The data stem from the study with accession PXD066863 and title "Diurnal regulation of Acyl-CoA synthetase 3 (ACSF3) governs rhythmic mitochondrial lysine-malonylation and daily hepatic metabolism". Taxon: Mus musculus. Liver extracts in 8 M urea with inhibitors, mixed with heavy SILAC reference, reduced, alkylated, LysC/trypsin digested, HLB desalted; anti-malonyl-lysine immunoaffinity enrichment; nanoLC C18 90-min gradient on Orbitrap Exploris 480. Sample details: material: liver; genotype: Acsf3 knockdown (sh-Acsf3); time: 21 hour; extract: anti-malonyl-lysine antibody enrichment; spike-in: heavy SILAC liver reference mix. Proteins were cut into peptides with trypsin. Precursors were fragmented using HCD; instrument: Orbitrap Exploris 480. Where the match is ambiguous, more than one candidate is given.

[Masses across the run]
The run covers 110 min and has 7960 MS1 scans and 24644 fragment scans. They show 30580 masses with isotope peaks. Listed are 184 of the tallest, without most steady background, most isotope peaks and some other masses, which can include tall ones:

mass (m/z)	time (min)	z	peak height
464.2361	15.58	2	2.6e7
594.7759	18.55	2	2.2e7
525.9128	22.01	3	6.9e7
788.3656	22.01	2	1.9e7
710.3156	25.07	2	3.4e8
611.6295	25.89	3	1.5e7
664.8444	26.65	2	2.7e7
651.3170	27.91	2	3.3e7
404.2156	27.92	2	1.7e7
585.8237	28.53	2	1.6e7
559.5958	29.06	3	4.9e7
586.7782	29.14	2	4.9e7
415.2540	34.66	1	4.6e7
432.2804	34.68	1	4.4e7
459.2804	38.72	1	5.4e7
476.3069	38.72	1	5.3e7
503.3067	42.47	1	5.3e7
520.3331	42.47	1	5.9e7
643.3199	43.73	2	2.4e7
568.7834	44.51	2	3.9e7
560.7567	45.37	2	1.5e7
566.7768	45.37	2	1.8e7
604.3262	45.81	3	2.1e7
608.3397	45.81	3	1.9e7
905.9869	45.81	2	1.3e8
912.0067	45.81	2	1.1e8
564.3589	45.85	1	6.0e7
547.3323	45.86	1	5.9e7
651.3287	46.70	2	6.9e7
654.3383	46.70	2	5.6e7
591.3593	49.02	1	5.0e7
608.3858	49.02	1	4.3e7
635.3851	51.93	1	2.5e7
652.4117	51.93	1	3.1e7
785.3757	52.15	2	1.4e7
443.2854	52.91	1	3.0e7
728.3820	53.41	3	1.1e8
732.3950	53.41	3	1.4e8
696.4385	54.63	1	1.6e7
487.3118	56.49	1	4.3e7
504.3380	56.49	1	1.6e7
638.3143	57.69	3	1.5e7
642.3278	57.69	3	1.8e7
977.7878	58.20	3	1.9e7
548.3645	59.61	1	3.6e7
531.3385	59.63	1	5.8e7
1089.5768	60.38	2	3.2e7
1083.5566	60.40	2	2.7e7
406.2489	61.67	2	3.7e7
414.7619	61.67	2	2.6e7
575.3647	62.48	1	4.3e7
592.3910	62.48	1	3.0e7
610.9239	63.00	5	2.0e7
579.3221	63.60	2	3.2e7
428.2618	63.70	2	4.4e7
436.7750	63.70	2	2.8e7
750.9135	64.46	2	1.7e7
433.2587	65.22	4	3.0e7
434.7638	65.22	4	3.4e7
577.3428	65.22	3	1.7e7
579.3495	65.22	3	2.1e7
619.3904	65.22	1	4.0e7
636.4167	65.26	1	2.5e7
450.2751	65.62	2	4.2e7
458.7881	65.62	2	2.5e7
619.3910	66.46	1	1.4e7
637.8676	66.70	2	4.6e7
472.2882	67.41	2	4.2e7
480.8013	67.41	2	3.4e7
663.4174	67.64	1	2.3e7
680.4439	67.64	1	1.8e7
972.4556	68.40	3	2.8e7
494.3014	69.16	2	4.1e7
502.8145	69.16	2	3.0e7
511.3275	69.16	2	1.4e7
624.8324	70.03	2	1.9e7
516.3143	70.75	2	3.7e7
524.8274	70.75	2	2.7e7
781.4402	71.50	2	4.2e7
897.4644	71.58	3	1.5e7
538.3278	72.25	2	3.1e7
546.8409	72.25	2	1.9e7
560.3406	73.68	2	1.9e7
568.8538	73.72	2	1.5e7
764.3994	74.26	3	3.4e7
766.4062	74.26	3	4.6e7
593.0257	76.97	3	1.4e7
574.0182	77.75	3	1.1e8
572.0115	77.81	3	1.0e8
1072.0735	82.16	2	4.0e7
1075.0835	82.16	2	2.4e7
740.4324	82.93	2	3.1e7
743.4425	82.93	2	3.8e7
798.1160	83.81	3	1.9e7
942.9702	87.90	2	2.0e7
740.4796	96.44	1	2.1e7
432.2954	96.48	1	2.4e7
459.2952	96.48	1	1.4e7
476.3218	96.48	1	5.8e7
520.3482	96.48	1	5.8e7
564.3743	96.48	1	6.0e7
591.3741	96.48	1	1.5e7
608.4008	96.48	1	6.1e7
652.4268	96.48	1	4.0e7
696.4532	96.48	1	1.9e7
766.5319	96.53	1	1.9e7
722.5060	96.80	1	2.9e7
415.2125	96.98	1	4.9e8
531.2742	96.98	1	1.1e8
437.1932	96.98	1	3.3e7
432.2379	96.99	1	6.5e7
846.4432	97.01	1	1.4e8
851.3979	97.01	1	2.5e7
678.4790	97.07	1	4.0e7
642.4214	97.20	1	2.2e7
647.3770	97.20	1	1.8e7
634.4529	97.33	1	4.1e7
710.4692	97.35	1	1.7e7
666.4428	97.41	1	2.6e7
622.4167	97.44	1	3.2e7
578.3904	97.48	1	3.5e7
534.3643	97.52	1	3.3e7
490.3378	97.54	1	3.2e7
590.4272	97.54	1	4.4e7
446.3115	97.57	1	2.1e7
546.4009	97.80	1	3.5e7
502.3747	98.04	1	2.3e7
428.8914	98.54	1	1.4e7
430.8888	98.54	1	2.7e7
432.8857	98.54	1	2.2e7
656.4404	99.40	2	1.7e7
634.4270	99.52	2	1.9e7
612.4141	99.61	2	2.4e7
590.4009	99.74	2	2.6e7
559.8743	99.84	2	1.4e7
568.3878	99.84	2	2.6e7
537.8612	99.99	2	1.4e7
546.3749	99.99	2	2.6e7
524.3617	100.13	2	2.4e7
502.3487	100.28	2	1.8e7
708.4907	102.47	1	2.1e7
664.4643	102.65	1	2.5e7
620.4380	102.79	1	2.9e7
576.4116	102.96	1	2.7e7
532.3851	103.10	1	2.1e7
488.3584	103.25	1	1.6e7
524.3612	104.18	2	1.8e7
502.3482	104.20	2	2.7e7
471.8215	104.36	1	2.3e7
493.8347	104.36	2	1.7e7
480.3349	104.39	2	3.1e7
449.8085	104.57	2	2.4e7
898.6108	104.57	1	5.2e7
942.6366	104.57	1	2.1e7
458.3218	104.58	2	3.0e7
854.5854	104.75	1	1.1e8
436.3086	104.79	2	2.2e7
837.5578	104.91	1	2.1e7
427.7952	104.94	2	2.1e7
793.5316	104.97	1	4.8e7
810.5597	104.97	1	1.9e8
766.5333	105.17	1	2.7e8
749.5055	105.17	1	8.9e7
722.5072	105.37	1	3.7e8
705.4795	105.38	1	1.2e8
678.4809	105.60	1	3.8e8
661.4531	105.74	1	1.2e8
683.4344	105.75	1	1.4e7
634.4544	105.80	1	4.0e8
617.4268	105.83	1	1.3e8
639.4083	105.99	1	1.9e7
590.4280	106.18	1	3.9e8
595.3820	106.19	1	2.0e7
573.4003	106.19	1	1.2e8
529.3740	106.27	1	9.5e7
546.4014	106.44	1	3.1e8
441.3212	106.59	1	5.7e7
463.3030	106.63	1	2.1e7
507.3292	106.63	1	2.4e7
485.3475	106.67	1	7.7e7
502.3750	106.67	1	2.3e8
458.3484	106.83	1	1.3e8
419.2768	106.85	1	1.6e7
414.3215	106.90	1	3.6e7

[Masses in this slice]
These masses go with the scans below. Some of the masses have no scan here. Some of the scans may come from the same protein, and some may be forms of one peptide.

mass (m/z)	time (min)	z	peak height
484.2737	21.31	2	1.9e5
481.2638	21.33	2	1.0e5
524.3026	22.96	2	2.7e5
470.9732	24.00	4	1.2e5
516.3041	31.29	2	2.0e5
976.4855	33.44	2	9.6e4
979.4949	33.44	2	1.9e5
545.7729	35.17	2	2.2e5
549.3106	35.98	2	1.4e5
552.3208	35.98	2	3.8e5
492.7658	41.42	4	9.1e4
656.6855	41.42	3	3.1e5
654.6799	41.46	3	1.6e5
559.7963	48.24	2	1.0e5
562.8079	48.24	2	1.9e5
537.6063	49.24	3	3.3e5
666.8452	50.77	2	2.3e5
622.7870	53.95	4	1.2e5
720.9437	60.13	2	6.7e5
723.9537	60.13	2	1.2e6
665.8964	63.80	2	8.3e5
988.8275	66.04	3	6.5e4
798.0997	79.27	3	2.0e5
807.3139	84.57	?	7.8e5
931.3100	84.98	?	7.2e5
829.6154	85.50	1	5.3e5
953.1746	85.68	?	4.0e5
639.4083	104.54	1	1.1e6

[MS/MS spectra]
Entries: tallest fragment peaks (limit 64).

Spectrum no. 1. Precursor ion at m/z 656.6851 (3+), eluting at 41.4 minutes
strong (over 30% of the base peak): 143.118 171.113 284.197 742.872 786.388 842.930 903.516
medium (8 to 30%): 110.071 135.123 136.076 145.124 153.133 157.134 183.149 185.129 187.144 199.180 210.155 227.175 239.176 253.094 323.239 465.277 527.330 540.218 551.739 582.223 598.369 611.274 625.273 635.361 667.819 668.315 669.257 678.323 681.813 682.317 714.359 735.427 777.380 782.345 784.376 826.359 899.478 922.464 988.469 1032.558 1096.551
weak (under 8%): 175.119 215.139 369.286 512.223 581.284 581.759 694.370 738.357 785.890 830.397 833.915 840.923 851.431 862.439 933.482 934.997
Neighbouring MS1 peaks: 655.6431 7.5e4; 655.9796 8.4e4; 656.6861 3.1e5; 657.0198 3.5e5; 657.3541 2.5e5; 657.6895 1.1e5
Explained peaks:
786.388	y17^2
171.113	b2
284.197	b3
903.516	y9
842.930	y18^2
143.118	a2
742.872	y16^2
199.180	int. LL-CO
210.155	y2
598.369	y6
899.478	y19^2
110.071	immonium H
323.239	y3
1032.558	y10
777.380	y17-H2O^2
714.359	y15^2
527.330	y5
735.427	y7
135.123	y1-H2O
185.129	int. AL
227.175	int. LL
153.133	y1
157.134	int. AL-CO
934.997	y20^2
581.284	int. PAHAGF
Suggested sequence: VALLSGGGSGHEPAHAGFIGK[Label:13C(6)]
Posterior probability: 0.99
Protein: Triokinase/FMN cyclase (Tkfc, Q8VC30)

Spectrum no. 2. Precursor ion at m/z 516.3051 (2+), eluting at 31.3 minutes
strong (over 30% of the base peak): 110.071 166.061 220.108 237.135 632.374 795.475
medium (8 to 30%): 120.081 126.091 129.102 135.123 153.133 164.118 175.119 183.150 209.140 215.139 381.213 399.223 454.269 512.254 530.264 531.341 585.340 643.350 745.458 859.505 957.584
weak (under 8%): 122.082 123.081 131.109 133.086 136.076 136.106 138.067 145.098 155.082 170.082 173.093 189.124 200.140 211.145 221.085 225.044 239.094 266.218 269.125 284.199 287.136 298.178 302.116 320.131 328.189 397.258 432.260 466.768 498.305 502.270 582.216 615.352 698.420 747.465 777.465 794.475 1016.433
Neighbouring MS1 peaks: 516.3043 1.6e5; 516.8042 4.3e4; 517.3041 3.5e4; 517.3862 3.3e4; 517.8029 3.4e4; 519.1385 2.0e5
Explained peaks:
795.475	y7
237.135	b2
110.071	immonium H
209.140	a2
135.123	y1-H2O
530.264	int. PISTM
585.340	y5
153.133	y1
399.223	int. PIST
643.350	int. PISTMI
136.106	y1-NH3
466.768	y8^2
298.178	int. PIS
266.218	y2
498.305	y4
320.131	int. STM
698.420	y6
397.258	y3
777.465	y7-H2O
302.116	int. STM-H2O
Suggested sequence: VHPISTMIK[Label:13C(6)]
Posterior probability: 0.99
Protein: L-lactate dehydrogenase A chain (Ldha, P06151)

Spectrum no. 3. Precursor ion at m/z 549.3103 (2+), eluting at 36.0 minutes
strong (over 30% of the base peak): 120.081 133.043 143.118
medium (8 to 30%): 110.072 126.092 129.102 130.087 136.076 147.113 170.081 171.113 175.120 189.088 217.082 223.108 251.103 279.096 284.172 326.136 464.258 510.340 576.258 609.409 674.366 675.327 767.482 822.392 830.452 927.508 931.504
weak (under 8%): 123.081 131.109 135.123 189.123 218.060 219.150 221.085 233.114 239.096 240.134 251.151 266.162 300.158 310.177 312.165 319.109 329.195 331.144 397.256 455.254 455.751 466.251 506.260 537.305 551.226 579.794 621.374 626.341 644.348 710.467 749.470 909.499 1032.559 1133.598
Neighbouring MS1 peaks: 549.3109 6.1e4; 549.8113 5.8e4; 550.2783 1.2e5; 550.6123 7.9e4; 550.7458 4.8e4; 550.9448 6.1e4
Explained peaks:
143.118	a2
133.043	immonium C(cam)
767.482	y7
110.072	immonium H
927.508	y8
284.172	y2
171.113	b2
464.258	y8^2
147.113	y1
129.102	y1-H2O
510.340	y4
130.087	y1-NH3
609.409	y5
266.162	y2-H2O
397.256	y3
331.144	b3
455.254	y8-H2O^2
319.109	int. C[Carbamidomethyl]GT
909.499	y8-H2O
749.470	y7-H2O
Suggested sequence: GLC[Carbamidomethyl]GTVLIHK
Posterior probability: 0.99
Protein: Triokinase/FMN cyclase (Tkfc, Q8VC30)

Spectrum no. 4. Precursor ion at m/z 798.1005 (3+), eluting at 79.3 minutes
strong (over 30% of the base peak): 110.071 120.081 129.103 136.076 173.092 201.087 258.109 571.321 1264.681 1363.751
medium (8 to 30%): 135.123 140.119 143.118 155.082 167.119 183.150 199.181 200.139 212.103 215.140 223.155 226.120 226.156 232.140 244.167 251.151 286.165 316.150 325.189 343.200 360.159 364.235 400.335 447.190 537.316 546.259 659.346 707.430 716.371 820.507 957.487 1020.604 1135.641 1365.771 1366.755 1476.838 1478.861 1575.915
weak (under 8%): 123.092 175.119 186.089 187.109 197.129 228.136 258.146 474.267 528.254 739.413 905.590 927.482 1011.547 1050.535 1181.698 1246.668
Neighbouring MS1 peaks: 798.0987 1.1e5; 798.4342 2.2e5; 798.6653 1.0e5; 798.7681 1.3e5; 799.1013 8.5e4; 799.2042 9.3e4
Explained peaks:
120.081	immonium F
258.109	b3
173.092	a2
201.087	b2
1363.751	y12
1264.681	y11
1476.838	y13
1135.641	y10
316.150	int. SVE
447.190	int. SVEM
360.159	int. VEM
1020.604	y9
135.123	y1-H2O
1575.915	y14
400.335	y3
905.590	y8
258.146	int. GIS
1011.547	y18^2
1246.668	y11-H2O
Suggested sequence: AEGISVEMVIVEDDSAFTVLK[Label:13C(6)]K[Label:13C(6)]
Posterior probability: 0.90
Protein: Triokinase/FMN cyclase (Tkfc, Q8VC30)

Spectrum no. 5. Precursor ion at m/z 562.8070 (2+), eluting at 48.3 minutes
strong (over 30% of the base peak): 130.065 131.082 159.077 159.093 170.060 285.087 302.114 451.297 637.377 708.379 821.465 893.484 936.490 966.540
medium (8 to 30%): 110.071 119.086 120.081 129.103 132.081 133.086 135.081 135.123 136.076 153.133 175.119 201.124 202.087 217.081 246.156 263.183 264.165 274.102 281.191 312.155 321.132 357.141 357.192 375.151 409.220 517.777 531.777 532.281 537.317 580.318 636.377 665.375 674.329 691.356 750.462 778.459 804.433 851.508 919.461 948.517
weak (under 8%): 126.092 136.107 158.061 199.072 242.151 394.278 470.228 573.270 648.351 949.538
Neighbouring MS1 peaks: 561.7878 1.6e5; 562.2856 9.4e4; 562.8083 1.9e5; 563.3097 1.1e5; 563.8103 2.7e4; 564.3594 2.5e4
Explained peaks:
159.093	immonium W
131.082	a2
637.377	y5
159.077	b2
451.297	y4
966.540	y8
750.462	y6
274.102	b3
264.165	y2-NH3
851.508	y7
281.191	y2
217.081	int. DT
375.151	b4
263.183	y2-H2O
153.133	y1
948.517	y8-H2O
357.192	int. LWG
135.123	y1-H2O
357.141	b4-H2O
394.278	y3
470.228	b5-H2O
242.151	int. IQ
136.107	y1-NH3
199.072	int. DT-H2O
Suggested sequence: SADTLWGIQK[Label:13C(6)]
Posterior probability: 0.99
Protein: L-lactate dehydrogenase A chain (Ldha, P06151)

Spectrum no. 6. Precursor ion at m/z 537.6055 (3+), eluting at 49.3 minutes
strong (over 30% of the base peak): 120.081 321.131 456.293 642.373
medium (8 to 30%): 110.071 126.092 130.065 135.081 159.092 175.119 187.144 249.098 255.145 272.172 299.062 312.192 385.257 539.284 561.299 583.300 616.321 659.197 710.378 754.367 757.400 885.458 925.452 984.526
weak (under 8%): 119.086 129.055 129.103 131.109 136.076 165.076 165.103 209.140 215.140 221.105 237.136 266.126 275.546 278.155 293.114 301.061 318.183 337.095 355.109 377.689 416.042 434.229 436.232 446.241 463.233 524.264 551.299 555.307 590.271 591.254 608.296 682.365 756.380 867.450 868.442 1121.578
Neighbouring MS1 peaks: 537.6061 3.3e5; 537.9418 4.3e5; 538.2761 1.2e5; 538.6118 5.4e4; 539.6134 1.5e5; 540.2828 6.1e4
Explained peaks:
120.081	immonium F
456.293	y4
642.373	y5
272.172	y2
159.092	immonium W
885.458	y7
757.400	y6
984.526	y8
110.071	immonium H
385.257	y3
175.119	y1
255.145	y2-NH3
616.321	y10-H2O^2
561.299	y9^2
1121.578	y9
266.126	int. QH
237.136	int. HV
434.229	y7-H2O^2
867.450	y7-H2O
209.140	int. HV-CO
Suggested sequence: FK[Malonyl]QHVQDWAIPR
Posterior probability: 0.99
Protein: L-gulonolactone oxidase (Gulo, P58710)

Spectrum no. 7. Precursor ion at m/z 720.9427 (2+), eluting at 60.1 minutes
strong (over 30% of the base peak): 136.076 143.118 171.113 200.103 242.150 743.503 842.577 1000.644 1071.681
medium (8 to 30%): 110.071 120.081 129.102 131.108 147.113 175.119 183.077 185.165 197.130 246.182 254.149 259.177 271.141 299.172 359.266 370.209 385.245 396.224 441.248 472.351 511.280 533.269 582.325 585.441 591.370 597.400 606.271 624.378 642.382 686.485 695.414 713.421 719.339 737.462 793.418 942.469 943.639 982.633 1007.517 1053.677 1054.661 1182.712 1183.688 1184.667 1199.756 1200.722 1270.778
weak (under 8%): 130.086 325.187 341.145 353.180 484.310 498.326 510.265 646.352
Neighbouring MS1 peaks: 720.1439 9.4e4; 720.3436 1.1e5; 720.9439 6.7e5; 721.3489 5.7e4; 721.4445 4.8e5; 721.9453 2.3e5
Explained peaks:
1000.644	y10
1071.681	y11
171.113	b2
143.118	a2
200.103	int. AQ
743.503	y7
842.577	y8
242.150	b3
271.141	int. AQA
246.182	y2
370.209	b4
147.113	y1
591.370	y12-H2O^2
129.102	y1-H2O
359.266	y3
472.351	y4
1182.712	y12-NH3
1270.778	y13
441.248	b5
1053.677	y11-H2O
385.245	int. GTLL
585.441	y5
299.172	int. VAQ
982.633	y10-H2O
686.485	y6
1054.661	y11-NH3
130.086	y1-NH3
353.180	b4-NH3
Suggested sequence: AVAQAGTVGTLLIVK
Posterior probability: 0.99
Protein: Triokinase/FMN cyclase (Tkfc, Q8VC30)

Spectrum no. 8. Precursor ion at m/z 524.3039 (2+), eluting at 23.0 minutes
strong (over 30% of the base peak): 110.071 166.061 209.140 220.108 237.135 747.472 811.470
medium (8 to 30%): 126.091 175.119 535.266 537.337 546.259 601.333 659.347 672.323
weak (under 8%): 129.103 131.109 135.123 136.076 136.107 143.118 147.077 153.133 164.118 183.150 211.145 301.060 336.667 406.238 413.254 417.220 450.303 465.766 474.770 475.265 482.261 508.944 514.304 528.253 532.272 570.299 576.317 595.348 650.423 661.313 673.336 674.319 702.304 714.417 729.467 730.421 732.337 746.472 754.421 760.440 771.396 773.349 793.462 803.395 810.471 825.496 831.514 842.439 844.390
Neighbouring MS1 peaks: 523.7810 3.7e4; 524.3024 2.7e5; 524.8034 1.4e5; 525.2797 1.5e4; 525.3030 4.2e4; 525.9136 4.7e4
Against scan 2, this peptide measures about 16.00 Da heavier. The peaks in common include scan 2's b2 and y1. Shifted by that mass: scan 2's y3 to 413.254, y4 to 514.304, y5 to 601.333, y6 to 714.417, y7 to 811.470.
Explained peaks:
237.135	b2
747.472	y7-CH4SO
811.470	y7
110.071	immonium H
209.140	a2
601.333	y5
537.337	y5-CH4SO
546.259	int. PISTM[Oxidation]
659.347	int. PISTM[Oxidation]I
474.770	y8^2
406.238	y7^2
183.150	int. PI-CO
153.133	y1
714.417	y6
413.254	y3
793.462	y7-H2O
514.304	y4
135.123	y1-H2O
465.766	y8-H2O^2
650.423	y6-CH4SO
211.145	int. PI
450.303	y4-CH4SO
136.107	y1-NH3
Suggested sequence: VHPISTM[Oxidation]IK[Label:13C(6)]
Posterior probability: 0.99
Protein: L-lactate dehydrogenase A chain (Ldha, P06151)

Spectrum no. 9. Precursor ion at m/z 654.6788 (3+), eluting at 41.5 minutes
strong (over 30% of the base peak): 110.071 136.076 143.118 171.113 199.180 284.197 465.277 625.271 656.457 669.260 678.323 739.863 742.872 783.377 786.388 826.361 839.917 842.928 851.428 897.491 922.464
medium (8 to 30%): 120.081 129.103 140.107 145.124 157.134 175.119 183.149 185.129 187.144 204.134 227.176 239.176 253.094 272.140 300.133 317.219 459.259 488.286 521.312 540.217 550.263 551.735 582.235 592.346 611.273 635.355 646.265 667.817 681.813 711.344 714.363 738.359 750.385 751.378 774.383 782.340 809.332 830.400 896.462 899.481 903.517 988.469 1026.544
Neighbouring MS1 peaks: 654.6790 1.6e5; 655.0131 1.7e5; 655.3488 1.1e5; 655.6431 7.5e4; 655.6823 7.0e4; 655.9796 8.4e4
Against scan 1, this peptide measures about 6.02 Da lighter. The peaks in common include scan 1's b2 and b3. Moved by the same mass: scan 1's y2 to 204.134, y3 to 317.219, y5 to 521.312, y6 to 592.346, y9 to 897.491.
Explained peaks:
171.113	b2
783.377	y17^2
284.197	b3
897.491	y9
143.118	a2
739.863	y16^2
839.917	y18^2
110.071	immonium H
204.134	y2
896.462	y19^2
592.346	y6
521.312	y5
120.081	immonium F
317.219	y3
1026.544	y10
129.103	y1-H2O
711.344	y15^2
Suggested sequence: VALLSGGGSGHEPAHAGFIGK
Posterior probability: 0.99
Protein: Triokinase/FMN cyclase (Tkfc, Q8VC30)

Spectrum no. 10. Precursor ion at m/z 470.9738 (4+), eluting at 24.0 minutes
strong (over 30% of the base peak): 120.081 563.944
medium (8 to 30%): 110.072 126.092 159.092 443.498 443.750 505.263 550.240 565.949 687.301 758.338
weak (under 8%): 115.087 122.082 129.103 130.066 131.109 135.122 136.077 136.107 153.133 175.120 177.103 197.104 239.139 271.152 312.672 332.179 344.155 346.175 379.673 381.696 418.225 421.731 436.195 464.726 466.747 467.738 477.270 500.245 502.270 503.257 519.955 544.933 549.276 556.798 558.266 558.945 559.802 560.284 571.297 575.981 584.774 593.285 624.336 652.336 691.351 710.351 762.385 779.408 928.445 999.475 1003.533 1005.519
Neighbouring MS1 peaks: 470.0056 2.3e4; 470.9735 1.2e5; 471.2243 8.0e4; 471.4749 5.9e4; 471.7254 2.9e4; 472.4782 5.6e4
Explained peaks:
120.081	immonium F
550.240	y4
758.338	y6
687.301	y5
159.092	immonium W
110.072	immonium H
344.155	y5^2
652.336	b6
175.120	y1
436.195	y3
271.152	int. GGR
379.673	y6^2
177.103	a2
624.336	a6
418.225	b4
Suggested sequence: FGGRPHWAK[Malonyl]AHNC[Carbamidomethyl]TR
Posterior probability: 0.99
Protein: L-gulonolactone oxidase (Gulo, P58710)

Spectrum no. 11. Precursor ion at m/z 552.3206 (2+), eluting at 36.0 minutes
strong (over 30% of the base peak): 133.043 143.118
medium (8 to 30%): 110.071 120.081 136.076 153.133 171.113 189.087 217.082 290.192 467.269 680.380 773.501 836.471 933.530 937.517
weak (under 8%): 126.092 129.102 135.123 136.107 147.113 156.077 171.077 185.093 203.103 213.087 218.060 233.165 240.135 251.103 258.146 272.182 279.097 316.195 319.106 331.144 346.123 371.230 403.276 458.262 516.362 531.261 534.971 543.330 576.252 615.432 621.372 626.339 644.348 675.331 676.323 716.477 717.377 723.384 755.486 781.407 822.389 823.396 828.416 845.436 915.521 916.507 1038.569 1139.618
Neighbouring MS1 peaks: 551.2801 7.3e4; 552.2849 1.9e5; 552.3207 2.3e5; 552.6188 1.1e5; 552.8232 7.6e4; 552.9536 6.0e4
Against scan 3, this peptide measures about 6.02 Da heavier. Recurring here: that scan's b2 and b3. Shifted by that mass: scan 3's y1 to 153.133, y2 to 290.192, y3 to 403.276, y4 to 516.362, y5 to 615.432.
Explained peaks:
143.118	a2
133.043	immonium C(cam)
773.501	y7
290.192	y2
171.113	b2
933.530	y8
110.071	immonium H
153.133	y1
467.269	y8^2
272.182	y2-H2O
136.107	y1-NH3
135.123	y1-H2O
458.262	y8-H2O^2
516.362	y4
615.432	y5
403.276	y3
716.477	y6
240.135	int. GTV-H2O
218.060	int. C[Carbamidomethyl]G
319.106	int. C[Carbamidomethyl]GT
915.521	y8-H2O
755.486	y7-H2O
331.144	b3
916.507	y8-NH3
371.230	int. GTVL
258.146	int. GTV
Suggested sequence: GLC[Carbamidomethyl]GTVLIHK[Label:13C(6)]
Posterior probability: 0.99
Protein: Triokinase/FMN cyclase (Tkfc, Q8VC30)

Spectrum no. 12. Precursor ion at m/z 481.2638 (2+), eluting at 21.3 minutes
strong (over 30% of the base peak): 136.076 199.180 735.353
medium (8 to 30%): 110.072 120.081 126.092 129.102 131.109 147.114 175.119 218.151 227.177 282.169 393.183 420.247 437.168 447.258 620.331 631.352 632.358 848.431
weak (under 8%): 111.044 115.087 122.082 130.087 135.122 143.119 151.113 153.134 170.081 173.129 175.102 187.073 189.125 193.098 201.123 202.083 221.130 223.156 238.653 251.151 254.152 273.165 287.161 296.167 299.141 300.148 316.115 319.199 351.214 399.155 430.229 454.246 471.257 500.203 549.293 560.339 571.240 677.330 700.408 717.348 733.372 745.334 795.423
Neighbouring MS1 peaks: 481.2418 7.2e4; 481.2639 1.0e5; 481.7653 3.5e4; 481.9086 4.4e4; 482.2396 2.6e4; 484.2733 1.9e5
Explained peaks:
735.353	y7
199.180	a2
620.331	y6
848.431	y8
129.102	y1-H2O
420.247	y4
147.114	y1
218.151	y2
227.177	b2
130.087	y1-NH3
319.199	y3
549.293	y5
717.348	y7-H2O
187.073	int. DA
201.123	y2-NH3
316.115	int. DAE
Suggested sequence: LIDAETTAK
Posterior probability: 0.99
Protein: Triokinase/FMN cyclase (Tkfc, Q8VC30)

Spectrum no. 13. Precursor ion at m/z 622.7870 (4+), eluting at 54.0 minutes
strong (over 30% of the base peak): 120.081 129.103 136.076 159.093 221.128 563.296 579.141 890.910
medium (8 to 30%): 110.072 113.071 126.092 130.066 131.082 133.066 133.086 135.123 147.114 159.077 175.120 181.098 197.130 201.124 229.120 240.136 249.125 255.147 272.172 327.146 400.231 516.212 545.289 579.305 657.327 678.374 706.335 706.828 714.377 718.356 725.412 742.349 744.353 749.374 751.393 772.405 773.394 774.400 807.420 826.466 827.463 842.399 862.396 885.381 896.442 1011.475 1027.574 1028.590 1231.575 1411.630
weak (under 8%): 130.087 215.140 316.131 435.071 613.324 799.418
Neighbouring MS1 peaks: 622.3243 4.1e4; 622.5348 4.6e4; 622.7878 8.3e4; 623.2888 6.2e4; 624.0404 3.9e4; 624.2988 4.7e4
Explained peaks:
120.081	immonium F
159.093	immonium W
136.076	immonium Y
563.296	y4
131.082	a2
272.172	y2
749.374	y5
175.120	y1
159.077	b2
896.442	y6
400.231	y3
1011.475	y7
240.136	int. AAP
255.147	y2-NH3
545.289	y4-H2O
327.146	b3-H2O
316.131	int. WE
Suggested sequence: GTWEKPGDAAPM[Oxidation]GYDFWYQPR
Posterior probability: 0.85
Could also be: GTWEKP[Oxidation]GDAAPMGYDFWYQPR - 0.05
Protein: Methanethiol oxidase (Selenbp1, P17563)

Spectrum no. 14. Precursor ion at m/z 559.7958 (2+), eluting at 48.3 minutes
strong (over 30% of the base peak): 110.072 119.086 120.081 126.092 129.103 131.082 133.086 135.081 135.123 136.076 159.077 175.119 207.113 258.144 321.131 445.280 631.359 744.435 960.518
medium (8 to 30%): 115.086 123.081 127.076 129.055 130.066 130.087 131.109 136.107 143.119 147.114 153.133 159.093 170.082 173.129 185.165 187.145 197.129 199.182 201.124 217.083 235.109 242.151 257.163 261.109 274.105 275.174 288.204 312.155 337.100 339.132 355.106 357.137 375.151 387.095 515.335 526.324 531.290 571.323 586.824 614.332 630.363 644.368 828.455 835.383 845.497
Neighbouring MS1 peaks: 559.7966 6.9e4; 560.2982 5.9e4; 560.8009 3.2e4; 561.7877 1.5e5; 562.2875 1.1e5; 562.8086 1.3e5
Against scan 5, this peptide measures about 6.02 Da lighter. The peaks in common include that scan's b2, b3 and b4. Shifted by that mass: scan 5's y1 to 147.114, y2 to 275.174, y4 to 445.280, y5 to 631.359, y7 to 845.497.
Explained peaks:
131.082	a2
631.359	y5
129.103	y1-H2O
159.077	b2
960.518	y8
445.280	y4
258.144	y2-NH3
159.093	immonium W
147.114	y1
275.174	y2
845.497	y7
375.151	b4
274.105	b3
257.163	y2-H2O
614.332	y5-NH3
130.087	y1-NH3
Suggested sequence: SADTLWGIQK
Posterior probability: 0.99
Protein: L-lactate dehydrogenase A chain (Ldha, P06151)

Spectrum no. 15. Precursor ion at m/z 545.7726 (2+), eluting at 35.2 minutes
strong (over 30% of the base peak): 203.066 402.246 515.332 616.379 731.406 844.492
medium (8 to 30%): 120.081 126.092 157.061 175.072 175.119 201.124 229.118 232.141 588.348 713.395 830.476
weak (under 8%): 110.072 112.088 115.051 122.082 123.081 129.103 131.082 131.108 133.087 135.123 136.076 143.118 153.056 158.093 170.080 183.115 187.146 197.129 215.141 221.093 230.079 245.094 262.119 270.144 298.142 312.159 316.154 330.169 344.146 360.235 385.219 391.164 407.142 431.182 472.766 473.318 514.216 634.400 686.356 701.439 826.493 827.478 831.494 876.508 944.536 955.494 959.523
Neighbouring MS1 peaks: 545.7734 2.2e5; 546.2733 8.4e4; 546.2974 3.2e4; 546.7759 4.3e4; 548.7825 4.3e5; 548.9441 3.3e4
Explained peaks:
203.066	b2
232.141	y2
175.072	a2
175.119	y1
431.182	b4
316.154	b3
298.142	b3-H2O
112.088	immonium R-NH3
514.216	b5-H2O
158.093	y1-NH3
Suggested sequence: SDLDTLK[Malonyl]GR
Posterior probability: 0.98
Protein: Triokinase/FMN cyclase (Tkfc, Q8VC30)

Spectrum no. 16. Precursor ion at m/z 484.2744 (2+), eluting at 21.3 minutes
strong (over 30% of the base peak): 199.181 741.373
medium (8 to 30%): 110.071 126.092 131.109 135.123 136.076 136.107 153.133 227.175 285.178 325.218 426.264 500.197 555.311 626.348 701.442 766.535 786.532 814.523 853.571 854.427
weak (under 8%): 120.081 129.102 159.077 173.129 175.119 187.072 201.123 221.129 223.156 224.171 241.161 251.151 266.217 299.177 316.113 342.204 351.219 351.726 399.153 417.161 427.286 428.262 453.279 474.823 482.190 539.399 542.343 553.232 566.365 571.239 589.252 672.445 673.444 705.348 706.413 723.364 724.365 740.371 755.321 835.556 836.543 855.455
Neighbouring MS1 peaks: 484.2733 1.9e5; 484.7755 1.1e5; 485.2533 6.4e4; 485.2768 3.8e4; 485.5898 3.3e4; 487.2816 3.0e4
Compared with scan 12, the neutral mass is about 6.02 Da heavier. Recurring here: scan 12's b2. Moved by the same mass: scan 12's y1 to 153.133, y2 to 224.171, y3 to 325.218, y4 to 426.264, y5 to 555.311.
Explained peaks:
741.373	y7
199.181	a2
153.133	y1
626.348	y6
135.123	y1-H2O
426.264	y4
325.218	y3
227.175	b2
136.107	y1-NH3
555.311	y5
224.171	y2
316.113	int. DAE
723.364	y7-H2O
187.072	int. DA
417.161	int. DAET
342.204	b3
159.077	int. DA-CO
Suggested sequence: LIDAETTAK[Label:13C(6)]
Posterior probability: 0.99
Protein: Triokinase/FMN cyclase (Tkfc, Q8VC30)

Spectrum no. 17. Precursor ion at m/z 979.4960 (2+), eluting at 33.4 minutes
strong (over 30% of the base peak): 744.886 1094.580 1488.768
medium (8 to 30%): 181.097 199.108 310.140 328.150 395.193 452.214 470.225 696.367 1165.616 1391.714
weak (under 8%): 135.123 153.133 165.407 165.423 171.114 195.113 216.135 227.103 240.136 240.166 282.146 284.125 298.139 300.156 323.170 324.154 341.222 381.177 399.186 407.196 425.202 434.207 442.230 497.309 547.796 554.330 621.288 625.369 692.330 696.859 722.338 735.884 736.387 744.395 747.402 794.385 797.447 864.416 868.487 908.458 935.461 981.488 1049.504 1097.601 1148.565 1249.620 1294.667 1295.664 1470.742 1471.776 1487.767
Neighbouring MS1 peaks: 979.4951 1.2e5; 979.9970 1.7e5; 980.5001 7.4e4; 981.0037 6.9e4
Explained peaks:
744.886	y16^2
1488.768	y16
1094.580	y12
310.140	int. PTE-H2O
328.150	int. PTE
1391.714	y15
181.097	int. PT-H2O
1165.616	y13
199.108	int. PT
452.214	b5-H2O
470.225	b5
395.193	int. PPEA
696.367	y15^2
399.186	int. APTE
554.330	y6
908.458	y19^2
625.369	y7
227.103	int. EP
298.139	int. PEA
868.487	y10
797.447	y9
864.416	b9
425.202	int. PTEP
323.170	b4-H2O
1470.742	y16-H2O
935.461	y20-NH3^2
240.166	y2
736.387	y16-H2O^2+i
442.230	a5
1295.664	y14+i
171.114	int. PT-CO
240.136	b3
1294.667	y14
735.884	y16-H2O^2
195.113	int. PP
135.123	y1-H2O
547.796	y12^2
153.133	y1
621.288	int. PPEAPE
497.309	y5
Suggested sequence: AAPTEPPEAPEATAAGGVTSK[Label:13C(6)]
Posterior probability: 0.99
Protein: Triokinase/FMN cyclase (Tkfc, Q8VC30)

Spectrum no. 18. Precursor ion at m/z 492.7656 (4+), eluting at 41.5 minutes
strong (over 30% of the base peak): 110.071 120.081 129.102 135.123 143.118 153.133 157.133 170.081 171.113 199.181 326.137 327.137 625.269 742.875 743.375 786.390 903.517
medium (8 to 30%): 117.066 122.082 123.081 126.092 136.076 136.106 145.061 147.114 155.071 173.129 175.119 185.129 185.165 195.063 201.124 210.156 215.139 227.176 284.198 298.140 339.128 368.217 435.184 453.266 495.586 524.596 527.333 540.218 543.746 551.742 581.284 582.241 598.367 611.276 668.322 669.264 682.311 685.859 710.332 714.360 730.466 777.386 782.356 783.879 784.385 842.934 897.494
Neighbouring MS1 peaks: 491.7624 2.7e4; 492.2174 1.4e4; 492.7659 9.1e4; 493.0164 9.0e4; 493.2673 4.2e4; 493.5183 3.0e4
The same neutral mass as scan 1, at another charge and at about the same time. Shared peaks include that scan's y1, y2, y5, y9, y15^2, y16^2, y17^2 and y18^2.
Explained peaks:
171.113	b2
143.118	a2
786.390	y17^2
120.081	immonium F
199.181	int. LL-CO
903.517	y9
110.071	immonium H
743.375	y16^2+i
742.875	y16^2
135.123	y1-H2O
157.133	int. AL-CO
153.133	y1
524.596	y17^3
201.124	int. LS
173.129	int. LS-CO
185.129	int. AL
284.198	b3
210.156	y2
495.586	y16^3
227.176	int. LL
136.106	y1-NH3
145.061	int. SG
714.360	y15^2
777.386	y17-H2O^2
527.333	y5
842.934	y18^2
685.859	y14^2
117.066	int. SG-CO
581.284	int. PAHAGF
368.217	y7^2
298.140	int. EPA
Suggested sequence: VALLSGGGSGHEPAHAGFIGK[Label:13C(6)]
Posterior probability: 0.99
Protein: Triokinase/FMN cyclase (Tkfc, Q8VC30)

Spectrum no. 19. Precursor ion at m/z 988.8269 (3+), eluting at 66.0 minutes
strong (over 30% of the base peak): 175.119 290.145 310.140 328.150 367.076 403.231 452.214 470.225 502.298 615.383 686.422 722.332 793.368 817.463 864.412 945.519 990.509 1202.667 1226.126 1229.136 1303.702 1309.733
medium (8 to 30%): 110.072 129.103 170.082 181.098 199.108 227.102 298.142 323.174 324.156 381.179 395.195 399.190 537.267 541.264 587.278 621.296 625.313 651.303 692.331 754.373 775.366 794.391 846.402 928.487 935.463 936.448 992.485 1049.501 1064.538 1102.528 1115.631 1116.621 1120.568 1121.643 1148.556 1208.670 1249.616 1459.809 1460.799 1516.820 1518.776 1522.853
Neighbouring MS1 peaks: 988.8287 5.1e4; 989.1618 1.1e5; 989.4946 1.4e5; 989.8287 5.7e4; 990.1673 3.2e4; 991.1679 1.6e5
Explained peaks:
403.231	y3
945.519	y8
864.412	b9
502.298	y4
470.225	b5
686.422	y6
175.119	y1
452.214	b5-H2O
817.463	y7
310.140	int. PTE-H2O
615.383	y5
328.150	int. PTE
793.368	b8
290.145	y2
395.195	int. PPEA
846.402	b9-H2O
181.098	int. PT-H2O
298.142	int. PEA
775.366	b8-H2O
199.108	int. PT
928.487	y8-NH3
324.156	int. EPP
651.303	int. PTEPPE
323.174	b4-H2O
399.190	int. APTE
227.102	int. EP
541.264	int. PEATAA
Suggested sequence: AAPTEPPEAPEATAAGGVTSK[Malonyl]QMALVLDR
Posterior probability: 0.90
Protein: Triokinase/FMN cyclase (Tkfc, Q8VC30)

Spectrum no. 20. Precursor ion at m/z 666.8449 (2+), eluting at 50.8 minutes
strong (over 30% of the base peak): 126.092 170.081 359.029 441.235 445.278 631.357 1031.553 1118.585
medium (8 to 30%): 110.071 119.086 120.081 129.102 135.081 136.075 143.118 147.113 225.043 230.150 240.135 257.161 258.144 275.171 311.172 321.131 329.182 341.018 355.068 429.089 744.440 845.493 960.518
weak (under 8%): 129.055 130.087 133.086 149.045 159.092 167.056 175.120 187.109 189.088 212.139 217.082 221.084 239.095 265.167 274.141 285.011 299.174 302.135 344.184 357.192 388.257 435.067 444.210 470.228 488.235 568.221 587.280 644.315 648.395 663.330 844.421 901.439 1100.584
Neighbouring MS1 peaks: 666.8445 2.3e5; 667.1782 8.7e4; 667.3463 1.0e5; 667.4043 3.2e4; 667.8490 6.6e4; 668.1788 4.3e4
Relative to scan 14, the neutral mass is about 214.10 Da heavier. Shared peaks include scan 14's y1, y2, y4, y5, y7 and y8.
Explained peaks:
445.278	y4
1031.553	y9
1118.585	y10
631.357	y5
258.144	y2-NH3
960.518	y8
275.171	y2
845.493	y7
129.102	y1-H2O
744.440	y6
147.113	y1
257.161	y2-H2O
274.141	a2
130.087	y1-NH3
302.135	b2
388.257	y3
159.092	immonium W
1100.584	y10-H2O
357.192	int. LWG
299.174	int. GIQ
187.109	a1
Suggested sequence: K[Malonyl]SADTLWGIQK
Posterior probability: 0.99
Protein: L-lactate dehydrogenase A chain (Ldha, P06151)

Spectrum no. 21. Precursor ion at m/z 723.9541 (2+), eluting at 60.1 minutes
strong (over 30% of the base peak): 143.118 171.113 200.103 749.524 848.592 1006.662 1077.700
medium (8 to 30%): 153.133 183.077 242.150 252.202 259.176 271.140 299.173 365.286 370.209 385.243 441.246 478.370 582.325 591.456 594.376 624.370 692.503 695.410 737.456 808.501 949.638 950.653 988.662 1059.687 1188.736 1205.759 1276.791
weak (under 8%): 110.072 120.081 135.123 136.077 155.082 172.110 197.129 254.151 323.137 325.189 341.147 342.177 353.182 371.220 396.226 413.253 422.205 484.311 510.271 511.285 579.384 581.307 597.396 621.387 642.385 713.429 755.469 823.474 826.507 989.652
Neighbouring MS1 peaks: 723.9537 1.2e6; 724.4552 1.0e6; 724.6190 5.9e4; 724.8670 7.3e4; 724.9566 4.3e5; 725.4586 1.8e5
Against scan 7, the neutral mass is about 6.02 Da heavier. Shared peaks include scan 7's b2, b3, b4 and b5. Moved by the same mass: that scan's y1 to 153.133, y2 to 252.202, y3 to 365.286, y4 to 478.370, y5 to 591.456.
Explained peaks:
1006.662	y10
1077.700	y11
171.113	b2
143.118	a2
200.103	int. AQ
749.524	y7
848.592	y8
242.150	b3
252.202	y2
271.140	int. AQA
370.209	b4
949.638	y9
478.370	y4
153.133	y1
594.376	y12-H2O^2
365.286	y3
1059.687	y11-H2O
1276.791	y13
385.243	int. GTLL
441.246	b5
1188.736	y12-NH3
1205.759	y12
591.456	y5
299.173	int. VAQ
692.503	y6
135.123	y1-H2O
353.182	b4-NH3
413.253	a5
581.307	b7-H2O
Suggested sequence: AVAQAGTVGTLLIVK[Label:13C(6)]
Posterior probability: 0.99
Protein: Triokinase/FMN cyclase (Tkfc, Q8VC30)

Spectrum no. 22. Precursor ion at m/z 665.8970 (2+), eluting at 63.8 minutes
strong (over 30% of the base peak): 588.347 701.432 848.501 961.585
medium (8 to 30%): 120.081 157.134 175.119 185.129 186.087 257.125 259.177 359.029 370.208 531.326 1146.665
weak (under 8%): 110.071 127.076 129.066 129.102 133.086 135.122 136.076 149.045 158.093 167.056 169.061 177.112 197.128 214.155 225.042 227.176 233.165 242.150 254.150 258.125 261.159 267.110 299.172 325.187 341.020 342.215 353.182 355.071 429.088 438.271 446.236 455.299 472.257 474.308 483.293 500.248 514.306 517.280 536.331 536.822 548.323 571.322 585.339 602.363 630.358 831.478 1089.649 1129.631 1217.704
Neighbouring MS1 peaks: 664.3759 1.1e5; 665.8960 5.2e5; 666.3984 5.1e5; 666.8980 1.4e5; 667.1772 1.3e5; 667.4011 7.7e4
Explained peaks:
848.501	y8
588.347	y6
701.432	y7
961.585	y9
185.129	b2
370.208	b4
1146.665	y11
157.134	a2
186.087	int. GQ
257.125	int. AGQ
175.119	y1
120.081	immonium F
531.326	y5
342.215	y7-H2O^2
242.150	b3
299.172	int. GQI
1217.704	y12
455.299	a5
261.159	int. IF
483.293	b5
129.066	int. AG
1129.631	y11-NH3
1089.649	y10
233.165	int. IF-CO
630.358	b6
353.182	b4-NH3
214.155	a3
831.478	y8-NH3
474.308	y4
571.322	y6-NH3
158.093	y1-NH3
602.363	a6
Suggested sequence: LAGQIFLGGSIVR
Posterior probability: 0.99
Protein: Methanethiol oxidase (Selenbp1, P17563)

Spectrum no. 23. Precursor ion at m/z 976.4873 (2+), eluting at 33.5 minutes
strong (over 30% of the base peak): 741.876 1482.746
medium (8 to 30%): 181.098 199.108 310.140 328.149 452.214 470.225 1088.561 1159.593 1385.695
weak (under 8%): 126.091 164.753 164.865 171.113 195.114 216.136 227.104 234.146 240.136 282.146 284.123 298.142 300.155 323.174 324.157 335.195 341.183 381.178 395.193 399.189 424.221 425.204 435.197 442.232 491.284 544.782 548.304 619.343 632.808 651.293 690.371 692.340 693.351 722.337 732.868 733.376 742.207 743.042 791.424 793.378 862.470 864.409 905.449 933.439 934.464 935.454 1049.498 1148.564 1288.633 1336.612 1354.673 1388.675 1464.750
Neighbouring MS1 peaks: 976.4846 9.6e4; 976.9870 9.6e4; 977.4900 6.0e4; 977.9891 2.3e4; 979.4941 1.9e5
Against scan 17, this peptide measures about 6.02 Da lighter. Recurring here: scan 17's b3, b5 and b9. Shifted by that mass: that scan's y2 to 234.146, y5 to 491.284, y6 to 548.304, y7 to 619.343, y9 to 791.424.
Explained peaks:
741.876	y16^2
1482.746	y16
1088.561	y12
310.140	int. PTE-H2O
328.149	int. PTE
1385.695	y15
1159.593	y13
181.098	int. PT-H2O
452.214	b5-H2O
470.225	b5
199.108	int. PT
395.193	int. PPEA
905.449	y19^2
399.189	int. APTE
864.409	b9
548.304	y6
693.351	y15^2
335.195	y3
298.142	int. PEA
227.104	int. EP
324.157	int. EPP
619.343	y7
862.470	y10
425.204	int. PTEP
323.174	b4-H2O
216.136	y2-H2O
1288.633	y14
791.424	y9
171.113	int. PT-CO
690.371	y8
234.146	y2
733.376	y16-H2O^2+i
442.232	a5
732.868	y16-H2O^2
491.284	y5
1464.750	y16-H2O
195.114	int. PP
341.183	b4
793.378	b8
544.782	y12^2
240.136	b3
Suggested sequence: AAPTEPPEAPEATAAGGVTSK
Posterior probability: 0.99
Protein: Triokinase/FMN cyclase (Tkfc, Q8VC30)

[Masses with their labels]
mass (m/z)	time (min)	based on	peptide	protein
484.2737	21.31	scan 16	LIDAETTAK[Label:13C(6)]	Tkfc
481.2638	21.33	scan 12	LIDAETTAK	Tkfc
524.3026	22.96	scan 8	VHPISTM[Oxidation]IK[Label:13C(6)]	Ldha
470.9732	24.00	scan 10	FGGRPHWAK[Malonyl]AHNC[Carbamidomethyl]TR	Gulo
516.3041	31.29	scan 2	VHPISTMIK[Label:13C(6)]	Ldha
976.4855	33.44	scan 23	AAPTEPPEAPEATAAGGVTSK	Tkfc
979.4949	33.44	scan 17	AAPTEPPEAPEATAAGGVTSK[Label:13C(6)]	Tkfc
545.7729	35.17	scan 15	SDLDTLK[Malonyl]GR	Tkfc
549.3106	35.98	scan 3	GLC[Carbamidomethyl]GTVLIHK	Tkfc
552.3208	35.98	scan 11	GLC[Carbamidomethyl]GTVLIHK[Label:13C(6)]	Tkfc
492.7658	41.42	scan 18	VALLSGGGSGHEPAHAGFIGK[Label:13C(6)]	Tkfc
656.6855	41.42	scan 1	VALLSGGGSGHEPAHAGFIGK[Label:13C(6)]	Tkfc
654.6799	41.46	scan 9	VALLSGGGSGHEPAHAGFIGK	Tkfc
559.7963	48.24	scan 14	SADTLWGIQK	Ldha
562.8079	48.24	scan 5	SADTLWGIQK[Label:13C(6)]	Ldha
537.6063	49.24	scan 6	FK[Malonyl]QHVQDWAIPR	Gulo
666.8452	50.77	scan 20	K[Malonyl]SADTLWGIQK	Ldha
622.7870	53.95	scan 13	GTWEKPGDAAPM[Oxidation]GYDFWYQPR (site uncertain)	Selenbp1
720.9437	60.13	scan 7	AVAQAGTVGTLLIVK	Tkfc
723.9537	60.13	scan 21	AVAQAGTVGTLLIVK[Label:13C(6)]	Tkfc
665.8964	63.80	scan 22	LAGQIFLGGSIVR	Selenbp1
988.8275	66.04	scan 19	AAPTEPPEAPEATAAGGVTSK[Malonyl]QMALVLDR	Tkfc
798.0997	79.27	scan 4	AEGISVEMVIVEDDSAFTVLK[Label:13C(6)]K[Label:13C(6)]	Tkfc
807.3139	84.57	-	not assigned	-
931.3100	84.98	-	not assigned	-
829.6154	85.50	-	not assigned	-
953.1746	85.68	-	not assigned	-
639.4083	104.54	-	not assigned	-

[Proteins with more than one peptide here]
- Scans 1, 3, 4, 7, 9, 11, 12, 15, 16, 17, 18, 19, 21 and 23: 8 peptides of Triokinase/FMN cyclase (Tkfc, Q8VC30). These scans cover residues 40-69, 95-109, 127-148, 153-162, 326-334 and 352-380 of its 578 residues.
- Scans 2, 5, 8, 14 and 20: 3 peptides of L-lactate dehydrogenase A chain (Ldha, P06151). These scans cover residues 270-278 and 318-328 of its 332 residues.
- Scans 6 and 10: 2 peptides of L-gulonolactone oxidase (Gulo, P58710). These scans cover residues 302-313 and 390-404 of its 440 residues.
- Scans 13 and 22: 2 peptides of Methanethiol oxidase (Selenbp1, P17563). These scans cover residues 175-195 and 345-357 of its 472 residues.